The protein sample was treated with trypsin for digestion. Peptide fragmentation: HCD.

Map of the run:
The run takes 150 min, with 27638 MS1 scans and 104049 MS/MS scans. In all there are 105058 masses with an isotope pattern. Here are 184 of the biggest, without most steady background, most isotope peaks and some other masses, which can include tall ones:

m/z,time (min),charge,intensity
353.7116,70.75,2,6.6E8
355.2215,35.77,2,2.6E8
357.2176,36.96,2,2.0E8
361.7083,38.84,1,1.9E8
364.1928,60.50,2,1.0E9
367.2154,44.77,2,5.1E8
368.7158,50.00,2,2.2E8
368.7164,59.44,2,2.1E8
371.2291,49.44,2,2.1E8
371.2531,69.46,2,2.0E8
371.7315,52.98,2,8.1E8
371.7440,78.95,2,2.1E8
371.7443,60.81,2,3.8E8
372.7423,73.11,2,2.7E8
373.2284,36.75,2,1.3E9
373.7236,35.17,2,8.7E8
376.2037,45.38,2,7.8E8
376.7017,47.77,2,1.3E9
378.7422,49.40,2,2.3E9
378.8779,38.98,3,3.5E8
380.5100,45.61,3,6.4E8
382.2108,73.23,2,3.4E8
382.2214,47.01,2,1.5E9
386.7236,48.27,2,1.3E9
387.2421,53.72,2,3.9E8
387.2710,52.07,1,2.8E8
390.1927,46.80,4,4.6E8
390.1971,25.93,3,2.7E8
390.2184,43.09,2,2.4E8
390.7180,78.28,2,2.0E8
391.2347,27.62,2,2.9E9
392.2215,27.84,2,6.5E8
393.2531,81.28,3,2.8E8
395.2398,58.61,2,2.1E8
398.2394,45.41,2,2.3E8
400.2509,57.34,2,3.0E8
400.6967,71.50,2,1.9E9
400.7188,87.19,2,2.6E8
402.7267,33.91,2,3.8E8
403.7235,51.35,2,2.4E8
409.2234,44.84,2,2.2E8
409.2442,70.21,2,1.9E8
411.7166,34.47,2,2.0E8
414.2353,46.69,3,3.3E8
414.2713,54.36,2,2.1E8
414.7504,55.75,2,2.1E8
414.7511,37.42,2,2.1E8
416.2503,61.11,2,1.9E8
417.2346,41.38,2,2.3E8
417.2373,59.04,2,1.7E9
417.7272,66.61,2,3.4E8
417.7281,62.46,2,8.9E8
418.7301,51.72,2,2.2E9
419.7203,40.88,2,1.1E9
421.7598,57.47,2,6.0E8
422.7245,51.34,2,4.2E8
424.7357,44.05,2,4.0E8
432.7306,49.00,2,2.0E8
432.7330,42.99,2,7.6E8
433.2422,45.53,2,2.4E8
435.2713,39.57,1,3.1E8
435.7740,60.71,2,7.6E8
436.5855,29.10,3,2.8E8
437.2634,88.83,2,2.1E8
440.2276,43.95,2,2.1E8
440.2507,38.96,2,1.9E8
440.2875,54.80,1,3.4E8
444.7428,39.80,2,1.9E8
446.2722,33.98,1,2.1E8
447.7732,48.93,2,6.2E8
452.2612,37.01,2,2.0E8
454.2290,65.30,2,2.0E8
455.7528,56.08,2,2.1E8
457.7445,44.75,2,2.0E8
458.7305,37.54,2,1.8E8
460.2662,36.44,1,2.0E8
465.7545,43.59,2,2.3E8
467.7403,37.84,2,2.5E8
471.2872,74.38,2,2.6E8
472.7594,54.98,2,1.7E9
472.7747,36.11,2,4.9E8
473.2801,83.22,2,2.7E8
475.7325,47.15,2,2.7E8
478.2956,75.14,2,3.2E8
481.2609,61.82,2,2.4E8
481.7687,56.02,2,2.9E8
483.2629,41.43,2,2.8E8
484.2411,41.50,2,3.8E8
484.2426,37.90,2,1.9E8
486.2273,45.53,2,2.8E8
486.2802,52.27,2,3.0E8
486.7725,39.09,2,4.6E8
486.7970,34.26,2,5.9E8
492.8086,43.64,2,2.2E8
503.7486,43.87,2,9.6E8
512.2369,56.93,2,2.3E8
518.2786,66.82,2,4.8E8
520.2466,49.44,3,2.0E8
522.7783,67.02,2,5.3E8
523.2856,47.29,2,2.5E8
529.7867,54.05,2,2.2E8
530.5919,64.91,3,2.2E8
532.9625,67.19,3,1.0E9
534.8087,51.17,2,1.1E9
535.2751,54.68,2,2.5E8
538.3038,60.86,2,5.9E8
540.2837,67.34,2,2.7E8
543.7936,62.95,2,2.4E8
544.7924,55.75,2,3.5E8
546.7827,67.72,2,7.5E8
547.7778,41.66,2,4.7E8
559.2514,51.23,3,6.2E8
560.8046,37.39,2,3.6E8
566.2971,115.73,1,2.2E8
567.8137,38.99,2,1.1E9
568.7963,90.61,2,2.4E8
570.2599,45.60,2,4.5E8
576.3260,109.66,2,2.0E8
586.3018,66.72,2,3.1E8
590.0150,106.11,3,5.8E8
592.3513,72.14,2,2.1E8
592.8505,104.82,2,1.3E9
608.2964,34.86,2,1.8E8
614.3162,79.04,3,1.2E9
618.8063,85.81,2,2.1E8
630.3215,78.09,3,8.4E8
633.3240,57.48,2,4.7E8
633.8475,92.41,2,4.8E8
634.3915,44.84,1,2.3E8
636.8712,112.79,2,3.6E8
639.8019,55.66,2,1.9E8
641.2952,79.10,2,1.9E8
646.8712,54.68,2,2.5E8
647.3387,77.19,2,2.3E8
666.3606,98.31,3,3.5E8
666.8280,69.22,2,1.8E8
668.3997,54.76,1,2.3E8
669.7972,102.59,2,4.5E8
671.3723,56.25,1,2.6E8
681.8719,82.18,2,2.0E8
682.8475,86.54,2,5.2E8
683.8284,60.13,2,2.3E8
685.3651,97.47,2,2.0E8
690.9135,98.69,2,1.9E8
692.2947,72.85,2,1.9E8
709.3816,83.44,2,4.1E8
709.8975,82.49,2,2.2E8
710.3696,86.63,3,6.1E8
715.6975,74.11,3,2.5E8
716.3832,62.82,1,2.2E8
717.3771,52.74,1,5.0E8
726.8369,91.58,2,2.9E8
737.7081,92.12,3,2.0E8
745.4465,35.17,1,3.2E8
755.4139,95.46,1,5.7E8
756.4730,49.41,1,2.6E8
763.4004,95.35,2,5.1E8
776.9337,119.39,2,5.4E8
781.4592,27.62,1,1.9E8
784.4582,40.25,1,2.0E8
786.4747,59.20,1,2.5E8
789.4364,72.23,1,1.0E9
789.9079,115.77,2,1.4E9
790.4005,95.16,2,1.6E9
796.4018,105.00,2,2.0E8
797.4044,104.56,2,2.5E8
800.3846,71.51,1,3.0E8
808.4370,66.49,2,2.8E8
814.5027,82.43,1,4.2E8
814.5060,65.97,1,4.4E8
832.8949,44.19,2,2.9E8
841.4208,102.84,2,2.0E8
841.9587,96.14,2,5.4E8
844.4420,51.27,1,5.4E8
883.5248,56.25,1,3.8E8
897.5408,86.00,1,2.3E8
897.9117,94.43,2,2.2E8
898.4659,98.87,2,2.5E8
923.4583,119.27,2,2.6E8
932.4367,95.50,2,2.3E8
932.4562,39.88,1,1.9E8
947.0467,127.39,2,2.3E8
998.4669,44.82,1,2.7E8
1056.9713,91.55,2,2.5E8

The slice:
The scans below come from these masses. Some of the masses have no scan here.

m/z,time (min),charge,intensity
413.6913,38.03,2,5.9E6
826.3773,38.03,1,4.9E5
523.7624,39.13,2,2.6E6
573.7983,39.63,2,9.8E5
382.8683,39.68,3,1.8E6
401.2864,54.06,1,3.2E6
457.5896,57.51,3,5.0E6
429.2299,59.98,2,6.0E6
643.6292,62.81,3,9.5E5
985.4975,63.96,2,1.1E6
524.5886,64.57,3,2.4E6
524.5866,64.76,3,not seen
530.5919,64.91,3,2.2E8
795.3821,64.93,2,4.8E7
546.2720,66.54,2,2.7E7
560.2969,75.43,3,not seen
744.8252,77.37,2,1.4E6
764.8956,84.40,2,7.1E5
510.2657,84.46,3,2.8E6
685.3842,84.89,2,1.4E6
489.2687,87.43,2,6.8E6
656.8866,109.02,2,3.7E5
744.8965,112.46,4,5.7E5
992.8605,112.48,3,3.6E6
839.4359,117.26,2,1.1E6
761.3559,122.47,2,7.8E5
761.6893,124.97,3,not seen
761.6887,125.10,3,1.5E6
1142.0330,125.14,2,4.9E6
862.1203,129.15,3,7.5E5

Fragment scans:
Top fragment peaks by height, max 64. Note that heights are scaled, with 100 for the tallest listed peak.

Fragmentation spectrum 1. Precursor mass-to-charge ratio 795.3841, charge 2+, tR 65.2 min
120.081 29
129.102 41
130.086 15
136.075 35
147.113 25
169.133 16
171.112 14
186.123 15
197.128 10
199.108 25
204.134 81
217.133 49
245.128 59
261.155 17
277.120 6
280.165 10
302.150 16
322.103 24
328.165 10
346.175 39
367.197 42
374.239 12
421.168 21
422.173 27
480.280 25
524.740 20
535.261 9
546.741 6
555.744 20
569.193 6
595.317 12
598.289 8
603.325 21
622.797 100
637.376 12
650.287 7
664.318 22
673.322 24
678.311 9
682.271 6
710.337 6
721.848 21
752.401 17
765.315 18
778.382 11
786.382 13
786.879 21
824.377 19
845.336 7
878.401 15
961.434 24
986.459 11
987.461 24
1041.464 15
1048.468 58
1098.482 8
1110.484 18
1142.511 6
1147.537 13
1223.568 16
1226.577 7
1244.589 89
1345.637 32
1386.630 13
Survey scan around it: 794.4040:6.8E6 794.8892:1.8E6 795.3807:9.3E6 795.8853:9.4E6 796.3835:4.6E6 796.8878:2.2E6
Peak annotations:
mz,ion
120.081,imm. F
129.102,y1-18
130.086,y1-17
136.075,imm. Y
147.113,y1
169.133,internal-PV-28
171.112,internal-PT-28
186.123,y2-18
197.128,internal-PV
199.108,internal-PT
204.134,y2
217.133,a2
245.128,b2
328.165,b3-18
346.175,b3
367.197,y3
480.280,y4
524.740,y9^2
535.261,internal-PVSHN
546.741,b10-18^2
555.744,b10^2
622.797,y11^2
650.287,internal-PVSHND
664.318,y12-18^2
673.322,y12^2
710.337,y6
721.848,y13^2
786.382,parent-18^2
786.879,parent-18^2 13C
824.377,y7
961.434,y8
1048.468,y9
1110.484,b10
1147.537,y10
1223.568,b11
1226.577,y11-18
1244.589,y11
1345.637,y12
1386.630,b12
Best match: FPTPVSHNDDLYGK - high, 99%

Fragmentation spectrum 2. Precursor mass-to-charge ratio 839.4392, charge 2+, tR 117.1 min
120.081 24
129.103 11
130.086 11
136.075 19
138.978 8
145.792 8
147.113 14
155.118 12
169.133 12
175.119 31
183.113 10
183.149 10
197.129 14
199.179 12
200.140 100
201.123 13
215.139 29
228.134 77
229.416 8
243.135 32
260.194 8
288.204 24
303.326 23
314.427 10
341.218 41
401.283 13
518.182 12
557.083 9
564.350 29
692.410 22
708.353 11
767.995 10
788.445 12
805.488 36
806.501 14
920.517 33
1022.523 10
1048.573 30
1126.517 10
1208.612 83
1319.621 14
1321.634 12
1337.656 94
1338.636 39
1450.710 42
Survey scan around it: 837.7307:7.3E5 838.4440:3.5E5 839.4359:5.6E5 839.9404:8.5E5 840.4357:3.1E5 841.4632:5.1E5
Peak annotations:
mz,ion
136.075,imm. Y
175.119,y1
200.140,a2
215.139,internal-LE-28
228.134,b2
243.135,internal-LE
288.204,y2
341.218,b3
401.283,y3
564.350,y4
692.410,y5
805.488,y6
920.517,y7
1048.573,y8
1208.612,y9
1319.621,y10-18
1337.656,y10
1450.710,y11
Best match: NLLEC[Carbamidomethyl]QDLQYLLR - high, 99%

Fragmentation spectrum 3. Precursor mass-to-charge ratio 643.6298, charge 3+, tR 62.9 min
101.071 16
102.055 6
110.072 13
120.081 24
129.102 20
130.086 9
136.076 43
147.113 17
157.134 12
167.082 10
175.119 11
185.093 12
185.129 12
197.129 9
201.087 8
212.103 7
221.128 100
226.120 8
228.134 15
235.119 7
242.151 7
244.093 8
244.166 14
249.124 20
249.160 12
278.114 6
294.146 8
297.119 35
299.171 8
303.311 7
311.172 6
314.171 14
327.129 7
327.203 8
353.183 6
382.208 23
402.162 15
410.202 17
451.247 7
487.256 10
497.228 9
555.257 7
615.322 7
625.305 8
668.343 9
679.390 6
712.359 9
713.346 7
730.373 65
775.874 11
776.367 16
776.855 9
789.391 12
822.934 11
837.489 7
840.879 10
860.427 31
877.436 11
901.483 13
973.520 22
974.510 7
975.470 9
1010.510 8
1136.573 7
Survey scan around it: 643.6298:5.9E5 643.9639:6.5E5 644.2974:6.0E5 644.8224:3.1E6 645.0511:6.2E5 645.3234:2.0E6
Peak annotations:
mz,ion
101.071,imm. Q
102.055,imm. E
120.081,imm. F
129.102,y1-18
130.086,y1-17
136.076,imm. Y
147.113,y1
221.128,a2
244.166,y2
249.124,b2
314.171,internal-LAE
487.256,y8^2
776.367,y13^2
789.391,y6
840.879,y14^2
860.427,y7
973.520,y8
1136.573,y9
Best match: TFEGDENYLAEQC[Carbamidomethyl]KPK - high, 99%

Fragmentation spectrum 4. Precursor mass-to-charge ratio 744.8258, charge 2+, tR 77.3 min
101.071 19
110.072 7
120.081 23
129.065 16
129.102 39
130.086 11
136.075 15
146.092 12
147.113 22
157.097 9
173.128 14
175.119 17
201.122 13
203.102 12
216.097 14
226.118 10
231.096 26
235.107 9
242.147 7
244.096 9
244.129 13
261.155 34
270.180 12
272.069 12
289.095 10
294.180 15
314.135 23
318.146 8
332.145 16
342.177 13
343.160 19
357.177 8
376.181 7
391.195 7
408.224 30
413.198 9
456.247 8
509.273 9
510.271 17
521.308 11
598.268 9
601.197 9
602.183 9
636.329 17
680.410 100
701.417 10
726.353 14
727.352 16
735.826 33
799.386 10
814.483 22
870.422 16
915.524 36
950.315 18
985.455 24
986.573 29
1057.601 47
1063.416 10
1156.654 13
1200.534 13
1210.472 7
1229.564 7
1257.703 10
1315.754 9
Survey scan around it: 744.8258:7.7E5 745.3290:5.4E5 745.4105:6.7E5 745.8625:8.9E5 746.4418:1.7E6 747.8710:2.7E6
Peak annotations:
mz,ion
101.071,a1
120.081,imm. F
129.102,y1-18
130.086,y1-17
136.075,imm. Y
147.113,y1
244.129,y2-17
261.155,y2
272.069,b2-17
289.095,b2
391.195,y3-17
408.224,y3
521.308,y4
601.197,b5-18
602.183,b5-17
636.329,y5
735.826,parent-18^2
799.386,y6
870.422,y7
950.315,b8-18
985.455,y8
1063.416,b9-18
1200.534,y10
1210.472,b10-18
Best match: QC[Carbamidomethyl]SQDAYDLFNK - high, 99%

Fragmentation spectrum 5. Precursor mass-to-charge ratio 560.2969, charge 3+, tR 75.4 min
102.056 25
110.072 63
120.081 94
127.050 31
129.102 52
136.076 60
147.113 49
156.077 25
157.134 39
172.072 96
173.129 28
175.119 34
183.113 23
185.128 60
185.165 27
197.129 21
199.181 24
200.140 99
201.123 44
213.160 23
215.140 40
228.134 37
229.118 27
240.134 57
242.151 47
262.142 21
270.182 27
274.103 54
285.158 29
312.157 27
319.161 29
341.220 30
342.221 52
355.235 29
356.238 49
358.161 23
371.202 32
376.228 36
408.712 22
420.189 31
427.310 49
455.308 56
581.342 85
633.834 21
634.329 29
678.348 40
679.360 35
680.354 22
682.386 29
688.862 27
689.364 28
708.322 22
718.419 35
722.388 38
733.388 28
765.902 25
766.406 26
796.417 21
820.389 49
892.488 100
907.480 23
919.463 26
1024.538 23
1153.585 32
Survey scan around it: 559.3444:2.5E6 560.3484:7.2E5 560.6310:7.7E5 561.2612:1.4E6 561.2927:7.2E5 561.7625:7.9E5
Peak annotations:
mz,ion
102.056,imm. E
110.072,imm. H
129.102,y1-18
147.113,y1
172.072,b2
285.158,b3
355.235,internal-LQI
358.161,internal-IED
371.202,y3
581.342,y5
633.834,y11^2
682.386,y6
688.862,y12-18^2
689.364,y12-17^2
796.417,y7
892.488,y8-17
1024.538,y9
1153.585,y10
Best match: GNLQIEDLNTPISHK - high, 99%

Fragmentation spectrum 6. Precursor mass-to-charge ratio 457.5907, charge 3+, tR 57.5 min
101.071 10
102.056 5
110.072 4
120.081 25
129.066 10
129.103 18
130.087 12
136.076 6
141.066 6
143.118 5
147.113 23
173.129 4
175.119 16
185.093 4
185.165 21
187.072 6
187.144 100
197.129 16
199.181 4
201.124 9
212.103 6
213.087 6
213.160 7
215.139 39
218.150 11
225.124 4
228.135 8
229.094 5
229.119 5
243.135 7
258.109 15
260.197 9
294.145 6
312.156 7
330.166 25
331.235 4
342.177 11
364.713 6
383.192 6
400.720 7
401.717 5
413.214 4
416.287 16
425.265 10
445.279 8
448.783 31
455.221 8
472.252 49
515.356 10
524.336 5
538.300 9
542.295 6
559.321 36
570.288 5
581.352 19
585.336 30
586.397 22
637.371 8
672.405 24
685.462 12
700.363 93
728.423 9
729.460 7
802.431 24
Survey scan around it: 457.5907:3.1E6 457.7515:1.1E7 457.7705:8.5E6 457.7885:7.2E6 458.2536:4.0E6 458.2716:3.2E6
Peak annotations:
mz,ion
102.056,imm. E
129.103,y1-18
130.087,y1-17
147.113,y1
185.165,a2
213.160,b2
401.717,y7^2
802.431,y7
Best match: IVAGEVPDSLKDK - fairly high, 90%

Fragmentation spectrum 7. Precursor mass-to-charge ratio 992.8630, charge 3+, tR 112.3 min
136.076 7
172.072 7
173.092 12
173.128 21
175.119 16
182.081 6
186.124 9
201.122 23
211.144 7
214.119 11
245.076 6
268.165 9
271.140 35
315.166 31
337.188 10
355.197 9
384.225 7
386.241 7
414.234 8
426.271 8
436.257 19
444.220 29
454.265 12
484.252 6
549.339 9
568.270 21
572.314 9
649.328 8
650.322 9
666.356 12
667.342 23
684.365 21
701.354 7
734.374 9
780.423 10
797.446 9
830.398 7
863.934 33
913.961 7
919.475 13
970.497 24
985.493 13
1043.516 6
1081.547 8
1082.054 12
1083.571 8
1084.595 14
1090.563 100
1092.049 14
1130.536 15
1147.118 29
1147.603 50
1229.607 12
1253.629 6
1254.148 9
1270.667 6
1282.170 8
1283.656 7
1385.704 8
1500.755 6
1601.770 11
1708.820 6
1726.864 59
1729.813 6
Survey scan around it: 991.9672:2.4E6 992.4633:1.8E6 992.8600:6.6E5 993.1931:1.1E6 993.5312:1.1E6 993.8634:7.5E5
Peak annotations:
mz,ion
172.072,internal-GN
173.128,a2
175.119,y1
186.124,internal-NV-28
201.122,b2
211.144,internal-LP
214.119,internal-NV
268.165,internal-PLG
271.140,internal-NVG
315.166,b3
337.188,internal-EKP-18
355.197,internal-EKP
384.225,internal-LNVG
386.241,a4
414.234,b4
444.220,y4
454.265,internal-PLGSV
568.270,b6-17
572.314,y5
666.356,b7-18
667.342,b7-17
684.365,b7
701.354,y6
780.423,b8-17
797.446,b8
830.398,y7
863.934,y16^2
985.493,y19^2
1043.516,y9
1081.547,y21-18^2
1082.054,y21-17^2
1090.563,y21^2
1130.536,y10
1147.118,y22^2
1229.607,y11
1282.170,y25^2
1500.755,y14
1708.820,y16-18
1726.864,y16
Best match: SLNVGNVLPLGSVPEGTIVSNVEEKPGDR - high, 99%

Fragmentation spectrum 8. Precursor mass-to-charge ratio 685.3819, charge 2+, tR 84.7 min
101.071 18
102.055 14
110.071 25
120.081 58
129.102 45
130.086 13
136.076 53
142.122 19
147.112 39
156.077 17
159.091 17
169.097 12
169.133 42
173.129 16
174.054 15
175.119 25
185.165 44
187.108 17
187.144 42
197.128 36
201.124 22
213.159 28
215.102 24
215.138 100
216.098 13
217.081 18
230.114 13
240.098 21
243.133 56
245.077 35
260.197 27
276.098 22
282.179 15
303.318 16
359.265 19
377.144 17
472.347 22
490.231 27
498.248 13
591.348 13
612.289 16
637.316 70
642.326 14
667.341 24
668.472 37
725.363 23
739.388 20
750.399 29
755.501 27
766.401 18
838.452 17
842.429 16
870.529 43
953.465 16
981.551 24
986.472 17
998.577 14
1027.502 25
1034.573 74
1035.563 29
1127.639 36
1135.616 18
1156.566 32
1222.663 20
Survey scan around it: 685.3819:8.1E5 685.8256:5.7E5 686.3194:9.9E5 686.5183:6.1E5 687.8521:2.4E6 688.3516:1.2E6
Peak annotations:
mz,ion
101.071,imm. Q
102.055,imm. E
129.102,y1-18
130.086,y1-17
147.112,y1
215.138,a2
243.133,b2
260.197,y2
359.265,y3
472.347,y4
668.472,y6
755.501,y7
870.529,y8
981.551,y9-17
998.577,y9
1127.639,y10
Best match: LEEQDSPVLVLK - high, 99%

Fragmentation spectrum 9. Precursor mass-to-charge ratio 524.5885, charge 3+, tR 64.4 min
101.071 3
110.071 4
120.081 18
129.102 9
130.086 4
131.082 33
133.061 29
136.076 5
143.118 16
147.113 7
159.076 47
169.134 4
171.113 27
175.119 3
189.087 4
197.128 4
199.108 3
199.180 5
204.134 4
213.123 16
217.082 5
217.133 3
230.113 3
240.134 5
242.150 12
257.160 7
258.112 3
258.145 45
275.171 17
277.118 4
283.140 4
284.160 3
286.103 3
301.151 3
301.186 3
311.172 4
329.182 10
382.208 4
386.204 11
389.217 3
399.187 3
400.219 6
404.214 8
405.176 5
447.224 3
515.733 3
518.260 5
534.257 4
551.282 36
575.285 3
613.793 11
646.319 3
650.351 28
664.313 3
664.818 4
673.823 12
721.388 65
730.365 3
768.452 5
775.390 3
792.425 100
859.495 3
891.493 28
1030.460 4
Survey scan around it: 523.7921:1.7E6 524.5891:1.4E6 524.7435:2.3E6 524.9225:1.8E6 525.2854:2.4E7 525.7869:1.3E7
Peak annotations:
mz,ion
110.071,imm. H
120.081,imm. F
129.102,y1-18
130.086,y1-17
136.076,imm. Y
147.113,y1
204.134,y2
217.133,a2
515.733,y9^2
613.793,y11^2
664.313,y12^2
664.818,y12^2 13C
730.365,b7-18
1030.460,y9
Best match: FPTPVS[Dehydrated]HNDDLYGK - very low, 20%; alternatively FPTPVSHND[Dehydrated]DLYGK - very low, 10%; alternatively FPTPVSHNDD[Dehydrated]LYGK - very low, 10%

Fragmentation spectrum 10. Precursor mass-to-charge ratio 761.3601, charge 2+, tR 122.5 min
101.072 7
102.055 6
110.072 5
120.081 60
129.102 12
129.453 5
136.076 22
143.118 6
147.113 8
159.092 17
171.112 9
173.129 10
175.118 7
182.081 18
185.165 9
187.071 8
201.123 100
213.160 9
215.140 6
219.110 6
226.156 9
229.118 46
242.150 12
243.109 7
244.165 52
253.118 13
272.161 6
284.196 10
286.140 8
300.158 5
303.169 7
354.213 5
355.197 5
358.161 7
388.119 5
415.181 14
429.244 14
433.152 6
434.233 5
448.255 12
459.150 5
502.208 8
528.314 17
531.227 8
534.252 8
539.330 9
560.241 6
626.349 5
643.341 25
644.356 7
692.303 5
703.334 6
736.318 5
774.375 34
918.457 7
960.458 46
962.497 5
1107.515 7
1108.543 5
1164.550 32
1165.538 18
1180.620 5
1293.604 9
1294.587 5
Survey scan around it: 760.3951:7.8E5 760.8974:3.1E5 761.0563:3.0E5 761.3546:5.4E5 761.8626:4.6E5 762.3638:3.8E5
Peak annotations:
mz,ion
101.072,imm. Q
102.055,imm. E
120.081,imm. F
129.102,y1-18
147.113,y1
159.092,imm. W
187.071,internal-EG
201.123,a2
226.156,y2-18
229.118,b2
244.165,y2
354.213,y3-18
355.197,y3-17
358.161,b3
415.181,b4
429.244,y4
433.152,internal-WMD
528.314,y5
643.341,y6
774.375,y7
960.458,y8
1107.515,y9
1164.550,y10
1293.604,y11
Best match: DLEGFWMDVGQPK - high, 99%

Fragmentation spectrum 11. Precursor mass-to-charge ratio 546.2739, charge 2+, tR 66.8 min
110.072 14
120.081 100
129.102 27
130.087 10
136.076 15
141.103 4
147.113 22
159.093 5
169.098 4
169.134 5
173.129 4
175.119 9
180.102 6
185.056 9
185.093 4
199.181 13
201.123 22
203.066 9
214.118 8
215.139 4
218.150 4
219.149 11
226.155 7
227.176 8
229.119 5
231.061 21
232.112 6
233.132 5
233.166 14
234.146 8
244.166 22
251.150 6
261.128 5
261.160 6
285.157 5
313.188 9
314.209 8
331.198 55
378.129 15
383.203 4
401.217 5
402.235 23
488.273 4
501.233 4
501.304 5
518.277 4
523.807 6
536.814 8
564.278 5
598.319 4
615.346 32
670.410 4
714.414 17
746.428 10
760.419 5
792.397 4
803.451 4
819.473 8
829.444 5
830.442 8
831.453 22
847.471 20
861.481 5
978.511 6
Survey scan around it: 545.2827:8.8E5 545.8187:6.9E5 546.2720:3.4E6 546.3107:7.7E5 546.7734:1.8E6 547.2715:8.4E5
Peak annotations:
mz,ion
120.081,imm. F
129.102,y1-18
130.087,y1-17
141.103,internal-AP-28
147.113,y1
169.098,internal-AP
185.093,internal-PS
203.066,a2
214.118,internal-VN
231.061,b2
234.146,y2
285.157,internal-NVA
313.188,y3-18
331.198,y3
378.129,b3
402.235,y4
501.304,y5
598.319,y6-17
615.346,y6
714.414,y7
861.481,y8
Best match: DDFVNVAPSK - high, 99%

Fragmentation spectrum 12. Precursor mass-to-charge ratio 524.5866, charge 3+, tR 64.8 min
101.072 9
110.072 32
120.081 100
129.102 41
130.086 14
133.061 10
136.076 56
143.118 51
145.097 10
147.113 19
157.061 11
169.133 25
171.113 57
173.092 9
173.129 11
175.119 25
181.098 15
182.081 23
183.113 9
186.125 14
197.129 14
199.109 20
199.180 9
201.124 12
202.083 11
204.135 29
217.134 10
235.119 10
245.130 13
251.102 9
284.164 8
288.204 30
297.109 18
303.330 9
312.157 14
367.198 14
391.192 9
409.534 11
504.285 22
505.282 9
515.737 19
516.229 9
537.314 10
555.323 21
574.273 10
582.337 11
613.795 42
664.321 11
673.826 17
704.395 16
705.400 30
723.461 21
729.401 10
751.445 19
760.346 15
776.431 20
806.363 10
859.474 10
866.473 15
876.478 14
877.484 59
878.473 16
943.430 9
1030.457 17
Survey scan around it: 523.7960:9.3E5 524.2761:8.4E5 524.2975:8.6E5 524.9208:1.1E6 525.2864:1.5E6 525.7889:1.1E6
Peak annotations:
mz,ion
110.072,imm. H
120.081,imm. F
129.102,y1-18
130.086,y1-17
136.076,imm. Y
147.113,y1
186.125,y2-18
204.135,y2
217.134,a2
245.130,b2
367.198,y3
409.534,y11^3
515.737,y9^2
613.795,y11^2
664.321,y12^2
806.363,y7
943.430,y8
1030.457,y9
Best match: FPTPVSHND[Dehydrated]DLYGK - low, 45%; alternatively FPTPVSHNDD[Dehydrated]LYGK - low, 45%

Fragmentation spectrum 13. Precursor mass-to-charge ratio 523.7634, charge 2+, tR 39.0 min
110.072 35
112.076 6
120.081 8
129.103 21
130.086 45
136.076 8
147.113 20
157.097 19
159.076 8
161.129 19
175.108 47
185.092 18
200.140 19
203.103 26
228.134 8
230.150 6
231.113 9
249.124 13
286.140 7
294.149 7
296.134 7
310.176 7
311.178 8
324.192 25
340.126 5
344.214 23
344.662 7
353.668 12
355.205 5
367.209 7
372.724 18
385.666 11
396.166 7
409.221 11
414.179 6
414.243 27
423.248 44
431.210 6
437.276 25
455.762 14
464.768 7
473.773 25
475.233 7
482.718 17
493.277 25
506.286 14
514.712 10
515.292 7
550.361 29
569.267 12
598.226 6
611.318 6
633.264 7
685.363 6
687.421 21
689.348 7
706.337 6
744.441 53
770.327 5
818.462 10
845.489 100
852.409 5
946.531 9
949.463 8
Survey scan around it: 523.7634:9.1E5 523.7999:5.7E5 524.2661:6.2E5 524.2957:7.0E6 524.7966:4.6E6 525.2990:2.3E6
Peak annotations:
mz,ion
129.103,y1-18
130.086,y1-17
136.076,imm. Y
147.113,y1
230.150,y2-18
475.233,y9^2
689.348,y7
852.409,y8
949.463,y9
Best match: PPYSADAPTK - medium, 75%

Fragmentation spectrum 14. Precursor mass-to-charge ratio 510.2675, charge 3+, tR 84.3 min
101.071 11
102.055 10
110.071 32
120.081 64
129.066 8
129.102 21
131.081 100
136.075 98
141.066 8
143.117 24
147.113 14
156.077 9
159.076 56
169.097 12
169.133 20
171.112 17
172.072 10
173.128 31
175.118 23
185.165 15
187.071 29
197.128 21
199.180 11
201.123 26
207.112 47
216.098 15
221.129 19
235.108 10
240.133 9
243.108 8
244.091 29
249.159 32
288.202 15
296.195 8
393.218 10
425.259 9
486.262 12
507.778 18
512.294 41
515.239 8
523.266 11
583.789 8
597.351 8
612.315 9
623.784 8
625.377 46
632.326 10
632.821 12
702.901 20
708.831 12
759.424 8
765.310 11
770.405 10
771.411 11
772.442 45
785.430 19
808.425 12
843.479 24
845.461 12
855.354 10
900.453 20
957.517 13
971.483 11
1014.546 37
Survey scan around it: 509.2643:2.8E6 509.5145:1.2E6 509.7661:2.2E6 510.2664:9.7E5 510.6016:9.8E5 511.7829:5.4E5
Peak annotations:
mz,ion
101.071,internal-AG-28
102.055,imm. E
110.071,imm. H
120.081,imm. F
129.066,internal-AG
131.081,a2
141.066,b2-18
143.117,internal-GL-28
159.076,b2
171.112,internal-GL
172.072,internal-GN
173.128,internal-LS-28
175.118,y1
187.071,internal-GE
201.123,internal-LS
216.098,b3
243.108,internal-GNA
244.091,internal-GEG
288.202,y2
425.259,y3
507.778,y9^2
512.294,y4
515.239,b6
625.377,y5
772.442,y6
843.479,y7
957.517,y8
1014.546,y9
Best match: SAGEGLGNAFLSHIR - high, 99%

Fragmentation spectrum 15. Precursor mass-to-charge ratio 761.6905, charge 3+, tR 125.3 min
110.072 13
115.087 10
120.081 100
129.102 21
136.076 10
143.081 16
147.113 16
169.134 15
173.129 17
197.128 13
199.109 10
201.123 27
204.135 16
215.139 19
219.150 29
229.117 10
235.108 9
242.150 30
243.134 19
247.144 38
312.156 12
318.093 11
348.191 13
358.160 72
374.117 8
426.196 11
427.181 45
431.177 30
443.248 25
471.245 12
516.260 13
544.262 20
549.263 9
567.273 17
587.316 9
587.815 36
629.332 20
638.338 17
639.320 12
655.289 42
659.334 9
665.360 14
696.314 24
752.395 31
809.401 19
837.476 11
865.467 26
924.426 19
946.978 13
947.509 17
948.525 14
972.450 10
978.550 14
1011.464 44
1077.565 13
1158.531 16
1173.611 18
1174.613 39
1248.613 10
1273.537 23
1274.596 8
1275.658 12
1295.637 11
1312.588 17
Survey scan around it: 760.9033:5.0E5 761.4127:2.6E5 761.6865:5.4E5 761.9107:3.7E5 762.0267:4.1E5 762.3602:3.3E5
Peak annotations:
mz,ion
120.081,imm. F
129.102,y1-18
136.076,imm. Y
147.113,y1
215.139,a2
243.134,b2
312.156,internal-PVD
358.160,b3
427.181,internal-PVDD
443.248,a4
471.245,b4
549.263,y4-18
567.273,y4
655.289,internal-PVDDID
696.314,y5
809.401,y6
924.426,y7
1011.464,y8
1158.531,y9
1273.537,y10
Best match: LEDIPVDDIDFSDLEEQYK - high, 99%

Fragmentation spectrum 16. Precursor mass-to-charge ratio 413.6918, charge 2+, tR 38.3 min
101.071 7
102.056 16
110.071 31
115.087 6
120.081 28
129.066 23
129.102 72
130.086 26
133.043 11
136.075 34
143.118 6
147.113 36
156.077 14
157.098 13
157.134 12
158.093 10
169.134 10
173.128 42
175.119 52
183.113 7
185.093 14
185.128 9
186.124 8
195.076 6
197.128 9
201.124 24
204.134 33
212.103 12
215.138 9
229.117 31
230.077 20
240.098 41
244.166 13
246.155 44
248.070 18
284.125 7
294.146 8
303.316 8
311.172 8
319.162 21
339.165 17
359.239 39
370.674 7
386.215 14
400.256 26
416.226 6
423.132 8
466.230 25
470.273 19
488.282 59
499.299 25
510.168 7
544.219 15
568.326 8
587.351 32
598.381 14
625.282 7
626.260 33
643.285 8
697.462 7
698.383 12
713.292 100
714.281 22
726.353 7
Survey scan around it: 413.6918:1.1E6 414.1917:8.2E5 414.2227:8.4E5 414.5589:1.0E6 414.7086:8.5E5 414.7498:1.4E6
Peak annotations:
mz,ion
120.081,imm. F
129.102,y1-18
130.086,y1-17
133.043,imm. C(cam)
147.113,y1
173.128,a2
183.113,b2-18
186.124,y2-18
201.124,b2
204.134,y2
319.162,y3
423.132,internal-C[Carbamidomethyl]FD
466.230,y4
510.168,internal-SC[Carbamidomethyl]FD
626.260,y5
713.292,y6
Best match: ISC[Carbamidomethyl]FDGK - high, 99%

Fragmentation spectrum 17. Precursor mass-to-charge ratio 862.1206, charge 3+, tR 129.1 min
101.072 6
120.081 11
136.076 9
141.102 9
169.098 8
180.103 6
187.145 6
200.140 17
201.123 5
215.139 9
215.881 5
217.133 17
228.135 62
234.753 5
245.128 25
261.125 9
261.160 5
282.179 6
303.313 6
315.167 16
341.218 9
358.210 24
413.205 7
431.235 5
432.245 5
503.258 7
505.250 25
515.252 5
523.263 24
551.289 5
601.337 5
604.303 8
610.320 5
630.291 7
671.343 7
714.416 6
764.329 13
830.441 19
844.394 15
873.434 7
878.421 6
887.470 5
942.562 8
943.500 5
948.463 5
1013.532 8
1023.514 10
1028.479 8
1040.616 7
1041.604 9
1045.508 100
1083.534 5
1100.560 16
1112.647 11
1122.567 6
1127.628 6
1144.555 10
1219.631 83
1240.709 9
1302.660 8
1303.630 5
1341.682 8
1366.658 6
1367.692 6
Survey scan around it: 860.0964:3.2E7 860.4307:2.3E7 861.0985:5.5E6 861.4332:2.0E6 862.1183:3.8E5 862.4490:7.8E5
Peak annotations:
mz,ion
101.072,imm. Q
136.076,imm. Y
200.140,a2
228.135,b2
261.160,y2
282.179,internal-PAI
315.167,b3
341.218,internal-IVQ
413.205,internal-PSVE
503.258,y5
523.263,y10^2
601.337,internal-PYIVQ
604.303,y6
714.416,internal-PYIVQL
764.329,y7
948.463,y9
1028.479,y10-17
1045.508,y10
1083.534,b10-17
1100.560,b10
1367.692,y13-18
Best match: NLSPSVEPYIVQLVPAIC[Carbamidomethyl]TNAGNK - fairly high, 90%

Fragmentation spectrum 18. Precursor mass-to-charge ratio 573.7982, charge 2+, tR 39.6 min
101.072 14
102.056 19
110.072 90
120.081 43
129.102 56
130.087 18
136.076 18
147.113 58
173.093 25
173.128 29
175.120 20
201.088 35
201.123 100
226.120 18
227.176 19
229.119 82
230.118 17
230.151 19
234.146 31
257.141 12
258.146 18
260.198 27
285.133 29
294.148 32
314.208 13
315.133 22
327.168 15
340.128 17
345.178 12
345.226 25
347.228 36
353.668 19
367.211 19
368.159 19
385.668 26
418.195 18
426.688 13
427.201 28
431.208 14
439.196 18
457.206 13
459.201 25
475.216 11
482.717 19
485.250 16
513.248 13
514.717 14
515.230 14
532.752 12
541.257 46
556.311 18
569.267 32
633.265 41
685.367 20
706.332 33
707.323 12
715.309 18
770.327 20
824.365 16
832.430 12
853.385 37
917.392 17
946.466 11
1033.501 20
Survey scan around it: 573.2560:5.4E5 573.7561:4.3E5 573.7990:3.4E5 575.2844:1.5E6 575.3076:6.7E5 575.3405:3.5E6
Peak annotations:
mz,ion
110.072,imm. H
120.081,imm. F
129.102,y1-18
130.087,y1-17
147.113,y1
173.128,a2
201.123,b2
685.367,y6
832.430,y7
946.466,y8
1033.501,y9
Best match: ISNFNSSLHK - high, 98%

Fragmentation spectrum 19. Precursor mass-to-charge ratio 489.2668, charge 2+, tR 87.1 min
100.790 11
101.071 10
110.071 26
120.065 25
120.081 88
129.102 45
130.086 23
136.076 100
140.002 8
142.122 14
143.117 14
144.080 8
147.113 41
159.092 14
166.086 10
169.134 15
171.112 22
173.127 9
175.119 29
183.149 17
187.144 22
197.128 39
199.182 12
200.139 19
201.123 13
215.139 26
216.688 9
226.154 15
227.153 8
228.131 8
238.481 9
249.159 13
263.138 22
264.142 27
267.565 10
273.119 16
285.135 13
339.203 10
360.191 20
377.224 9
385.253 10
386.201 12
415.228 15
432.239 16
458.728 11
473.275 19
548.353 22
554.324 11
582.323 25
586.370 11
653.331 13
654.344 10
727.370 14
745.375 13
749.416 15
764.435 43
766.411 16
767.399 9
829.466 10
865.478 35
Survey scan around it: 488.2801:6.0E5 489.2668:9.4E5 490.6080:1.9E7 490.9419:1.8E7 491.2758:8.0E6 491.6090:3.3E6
Peak annotations: no assignments
Best match: unidentified

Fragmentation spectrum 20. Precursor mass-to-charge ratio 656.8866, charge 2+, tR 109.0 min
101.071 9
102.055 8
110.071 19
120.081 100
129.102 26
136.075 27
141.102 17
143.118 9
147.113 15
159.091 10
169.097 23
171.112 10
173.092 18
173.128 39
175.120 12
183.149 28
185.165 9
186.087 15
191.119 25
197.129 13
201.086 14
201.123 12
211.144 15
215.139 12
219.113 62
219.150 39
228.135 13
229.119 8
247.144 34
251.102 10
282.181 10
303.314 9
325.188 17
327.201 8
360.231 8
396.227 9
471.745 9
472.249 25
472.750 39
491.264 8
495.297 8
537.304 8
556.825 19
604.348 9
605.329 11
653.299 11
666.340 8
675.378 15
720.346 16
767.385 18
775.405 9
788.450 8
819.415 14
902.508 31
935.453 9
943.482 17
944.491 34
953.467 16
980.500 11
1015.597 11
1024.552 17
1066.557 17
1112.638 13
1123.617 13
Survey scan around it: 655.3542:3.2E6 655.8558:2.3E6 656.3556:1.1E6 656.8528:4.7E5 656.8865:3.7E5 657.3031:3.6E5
Peak annotations:
mz,ion
129.102,y1-18
147.113,y1
173.128,a2
201.123,b2
491.264,y4
556.825,y10^2
604.348,y5
675.378,y6
902.508,y8
1015.597,y9
1112.638,y10
Best match: SIPLNIAIC[Carbamidomethyl]ALK - fairly high, 95%

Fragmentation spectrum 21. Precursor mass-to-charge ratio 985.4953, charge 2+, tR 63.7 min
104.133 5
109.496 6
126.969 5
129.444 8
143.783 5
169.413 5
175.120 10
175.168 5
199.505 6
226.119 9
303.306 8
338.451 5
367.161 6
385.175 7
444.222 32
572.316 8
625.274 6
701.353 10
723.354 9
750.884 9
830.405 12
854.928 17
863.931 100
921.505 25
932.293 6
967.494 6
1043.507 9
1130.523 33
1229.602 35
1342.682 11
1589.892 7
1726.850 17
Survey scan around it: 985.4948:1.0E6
Relative to scan 7, this peptide measures about 1006.59 Da lighter. Recurring here: that scan's y5, y6, y7, y9, y10, y11, y16 and y16^2.
Peak annotations:
mz,ion
175.120,y1
226.119,b3-18
444.222,y4
572.316,y5
701.353,y6
723.354,b8-18
750.884,y14^2
830.405,y7
854.928,y16-18^2
863.931,y16^2
1043.507,y9
1130.523,y10
1229.602,y11
1342.682,y12
1726.850,y16
Best match: GSVPEGTIVSNVEEKPGDR - high, 99%

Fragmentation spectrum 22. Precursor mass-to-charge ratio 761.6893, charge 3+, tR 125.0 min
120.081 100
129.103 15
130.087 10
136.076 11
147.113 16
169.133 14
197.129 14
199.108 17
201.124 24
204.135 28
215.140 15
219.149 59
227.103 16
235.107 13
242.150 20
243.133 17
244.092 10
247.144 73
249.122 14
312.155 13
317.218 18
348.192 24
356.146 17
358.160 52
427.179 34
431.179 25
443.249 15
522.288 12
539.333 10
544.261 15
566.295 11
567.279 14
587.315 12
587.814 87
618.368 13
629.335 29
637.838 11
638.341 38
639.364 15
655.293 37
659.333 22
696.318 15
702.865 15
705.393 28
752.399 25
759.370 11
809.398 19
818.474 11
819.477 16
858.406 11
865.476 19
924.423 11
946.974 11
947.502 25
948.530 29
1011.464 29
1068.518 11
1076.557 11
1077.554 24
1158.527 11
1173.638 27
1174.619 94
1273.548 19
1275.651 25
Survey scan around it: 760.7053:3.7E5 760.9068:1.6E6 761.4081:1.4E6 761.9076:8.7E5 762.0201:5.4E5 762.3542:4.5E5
Same precursor as scan 15 and at about the same time. Shared peaks include scan 15's y1, y4, y5, y6, y7, y8, y9 and y10.
Peak annotations:
mz,ion
120.081,imm. F
129.103,y1-18
130.087,y1-17
136.076,imm. Y
147.113,y1
215.140,a2
243.133,b2
312.155,internal-PVD
358.160,b3
427.179,internal-PVDD
567.279,y4
655.293,internal-PVDDID
696.318,y5
809.398,y6
924.423,y7
1011.464,y8
1158.527,y9
1273.548,y10
Best match: LEDIPVDDIDFSDLEEQYK - high, 99%

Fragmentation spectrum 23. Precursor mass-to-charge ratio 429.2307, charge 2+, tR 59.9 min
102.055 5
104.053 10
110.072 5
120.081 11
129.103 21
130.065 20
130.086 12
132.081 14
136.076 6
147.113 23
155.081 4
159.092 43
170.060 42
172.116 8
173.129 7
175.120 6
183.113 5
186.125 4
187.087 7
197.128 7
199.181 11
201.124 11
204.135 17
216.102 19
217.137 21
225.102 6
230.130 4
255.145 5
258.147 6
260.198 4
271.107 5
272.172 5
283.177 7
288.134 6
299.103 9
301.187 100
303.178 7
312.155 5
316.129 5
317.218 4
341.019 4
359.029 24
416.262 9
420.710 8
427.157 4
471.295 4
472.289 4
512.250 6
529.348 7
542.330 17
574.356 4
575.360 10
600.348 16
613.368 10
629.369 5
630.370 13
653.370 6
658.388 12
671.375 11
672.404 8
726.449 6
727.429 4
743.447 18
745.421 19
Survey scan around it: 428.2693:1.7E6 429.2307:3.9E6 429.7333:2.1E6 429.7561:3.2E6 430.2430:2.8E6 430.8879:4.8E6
Peak annotations:
mz,ion
102.055,imm. E
129.103,y1-18
130.086,y1-17
147.113,y1
159.092,imm. W
186.125,y2-18
204.135,y2
283.177,y3-18
288.134,a2
301.187,y3
316.129,b2
471.295,y5
542.330,y6
671.375,y7
Best match: WEAGIPGK - high, 99%

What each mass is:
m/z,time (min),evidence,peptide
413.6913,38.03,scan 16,ISC[Carbamidomethyl]FDGK
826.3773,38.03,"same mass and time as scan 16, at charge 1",ISC[Carbamidomethyl]FDGK
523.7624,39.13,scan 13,PPYSADAPTK (uncertain)
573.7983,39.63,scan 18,ISNFNSSLHK
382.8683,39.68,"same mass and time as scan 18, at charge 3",ISNFNSSLHK
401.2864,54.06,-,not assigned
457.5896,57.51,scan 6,IVAGEVPDSLKDK
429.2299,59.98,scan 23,WEAGIPGK
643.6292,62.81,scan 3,TFEGDENYLAEQC[Carbamidomethyl]KPK
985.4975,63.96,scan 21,GSVPEGTIVSNVEEKPGDR
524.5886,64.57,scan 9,FPTPVS[Dehydrated]HNDDLYGK (only a guess)
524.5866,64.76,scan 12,FPTPVSHND[Dehydrated]DLYGK (site uncertain)
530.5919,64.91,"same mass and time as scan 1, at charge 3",FPTPVSHNDDLYGK
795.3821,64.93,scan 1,FPTPVSHNDDLYGK
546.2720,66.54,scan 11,DDFVNVAPSK
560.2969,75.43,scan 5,GNLQIEDLNTPISHK
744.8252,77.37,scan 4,QC[Carbamidomethyl]SQDAYDLFNK
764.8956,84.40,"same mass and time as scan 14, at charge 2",SAGEGLGNAFLSHIR
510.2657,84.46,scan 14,SAGEGLGNAFLSHIR
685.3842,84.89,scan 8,LEEQDSPVLVLK
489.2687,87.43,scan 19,not assigned
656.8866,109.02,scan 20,SIPLNIAIC[Carbamidomethyl]ALK
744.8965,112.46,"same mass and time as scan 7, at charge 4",SLNVGNVLPLGSVPEGTIVSNVEEKPGDR
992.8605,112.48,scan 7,SLNVGNVLPLGSVPEGTIVSNVEEKPGDR
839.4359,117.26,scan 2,NLLEC[Carbamidomethyl]QDLQYLLR
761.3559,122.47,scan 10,DLEGFWMDVGQPK
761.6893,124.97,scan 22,LEDIPVDDIDFSDLEEQYK
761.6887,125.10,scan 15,LEDIPVDDIDFSDLEEQYK
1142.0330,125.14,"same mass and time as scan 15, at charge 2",LEDIPVDDIDFSDLEEQYK
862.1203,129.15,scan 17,NLSPSVEPYIVQLVPAIC[Carbamidomethyl]TNAGNK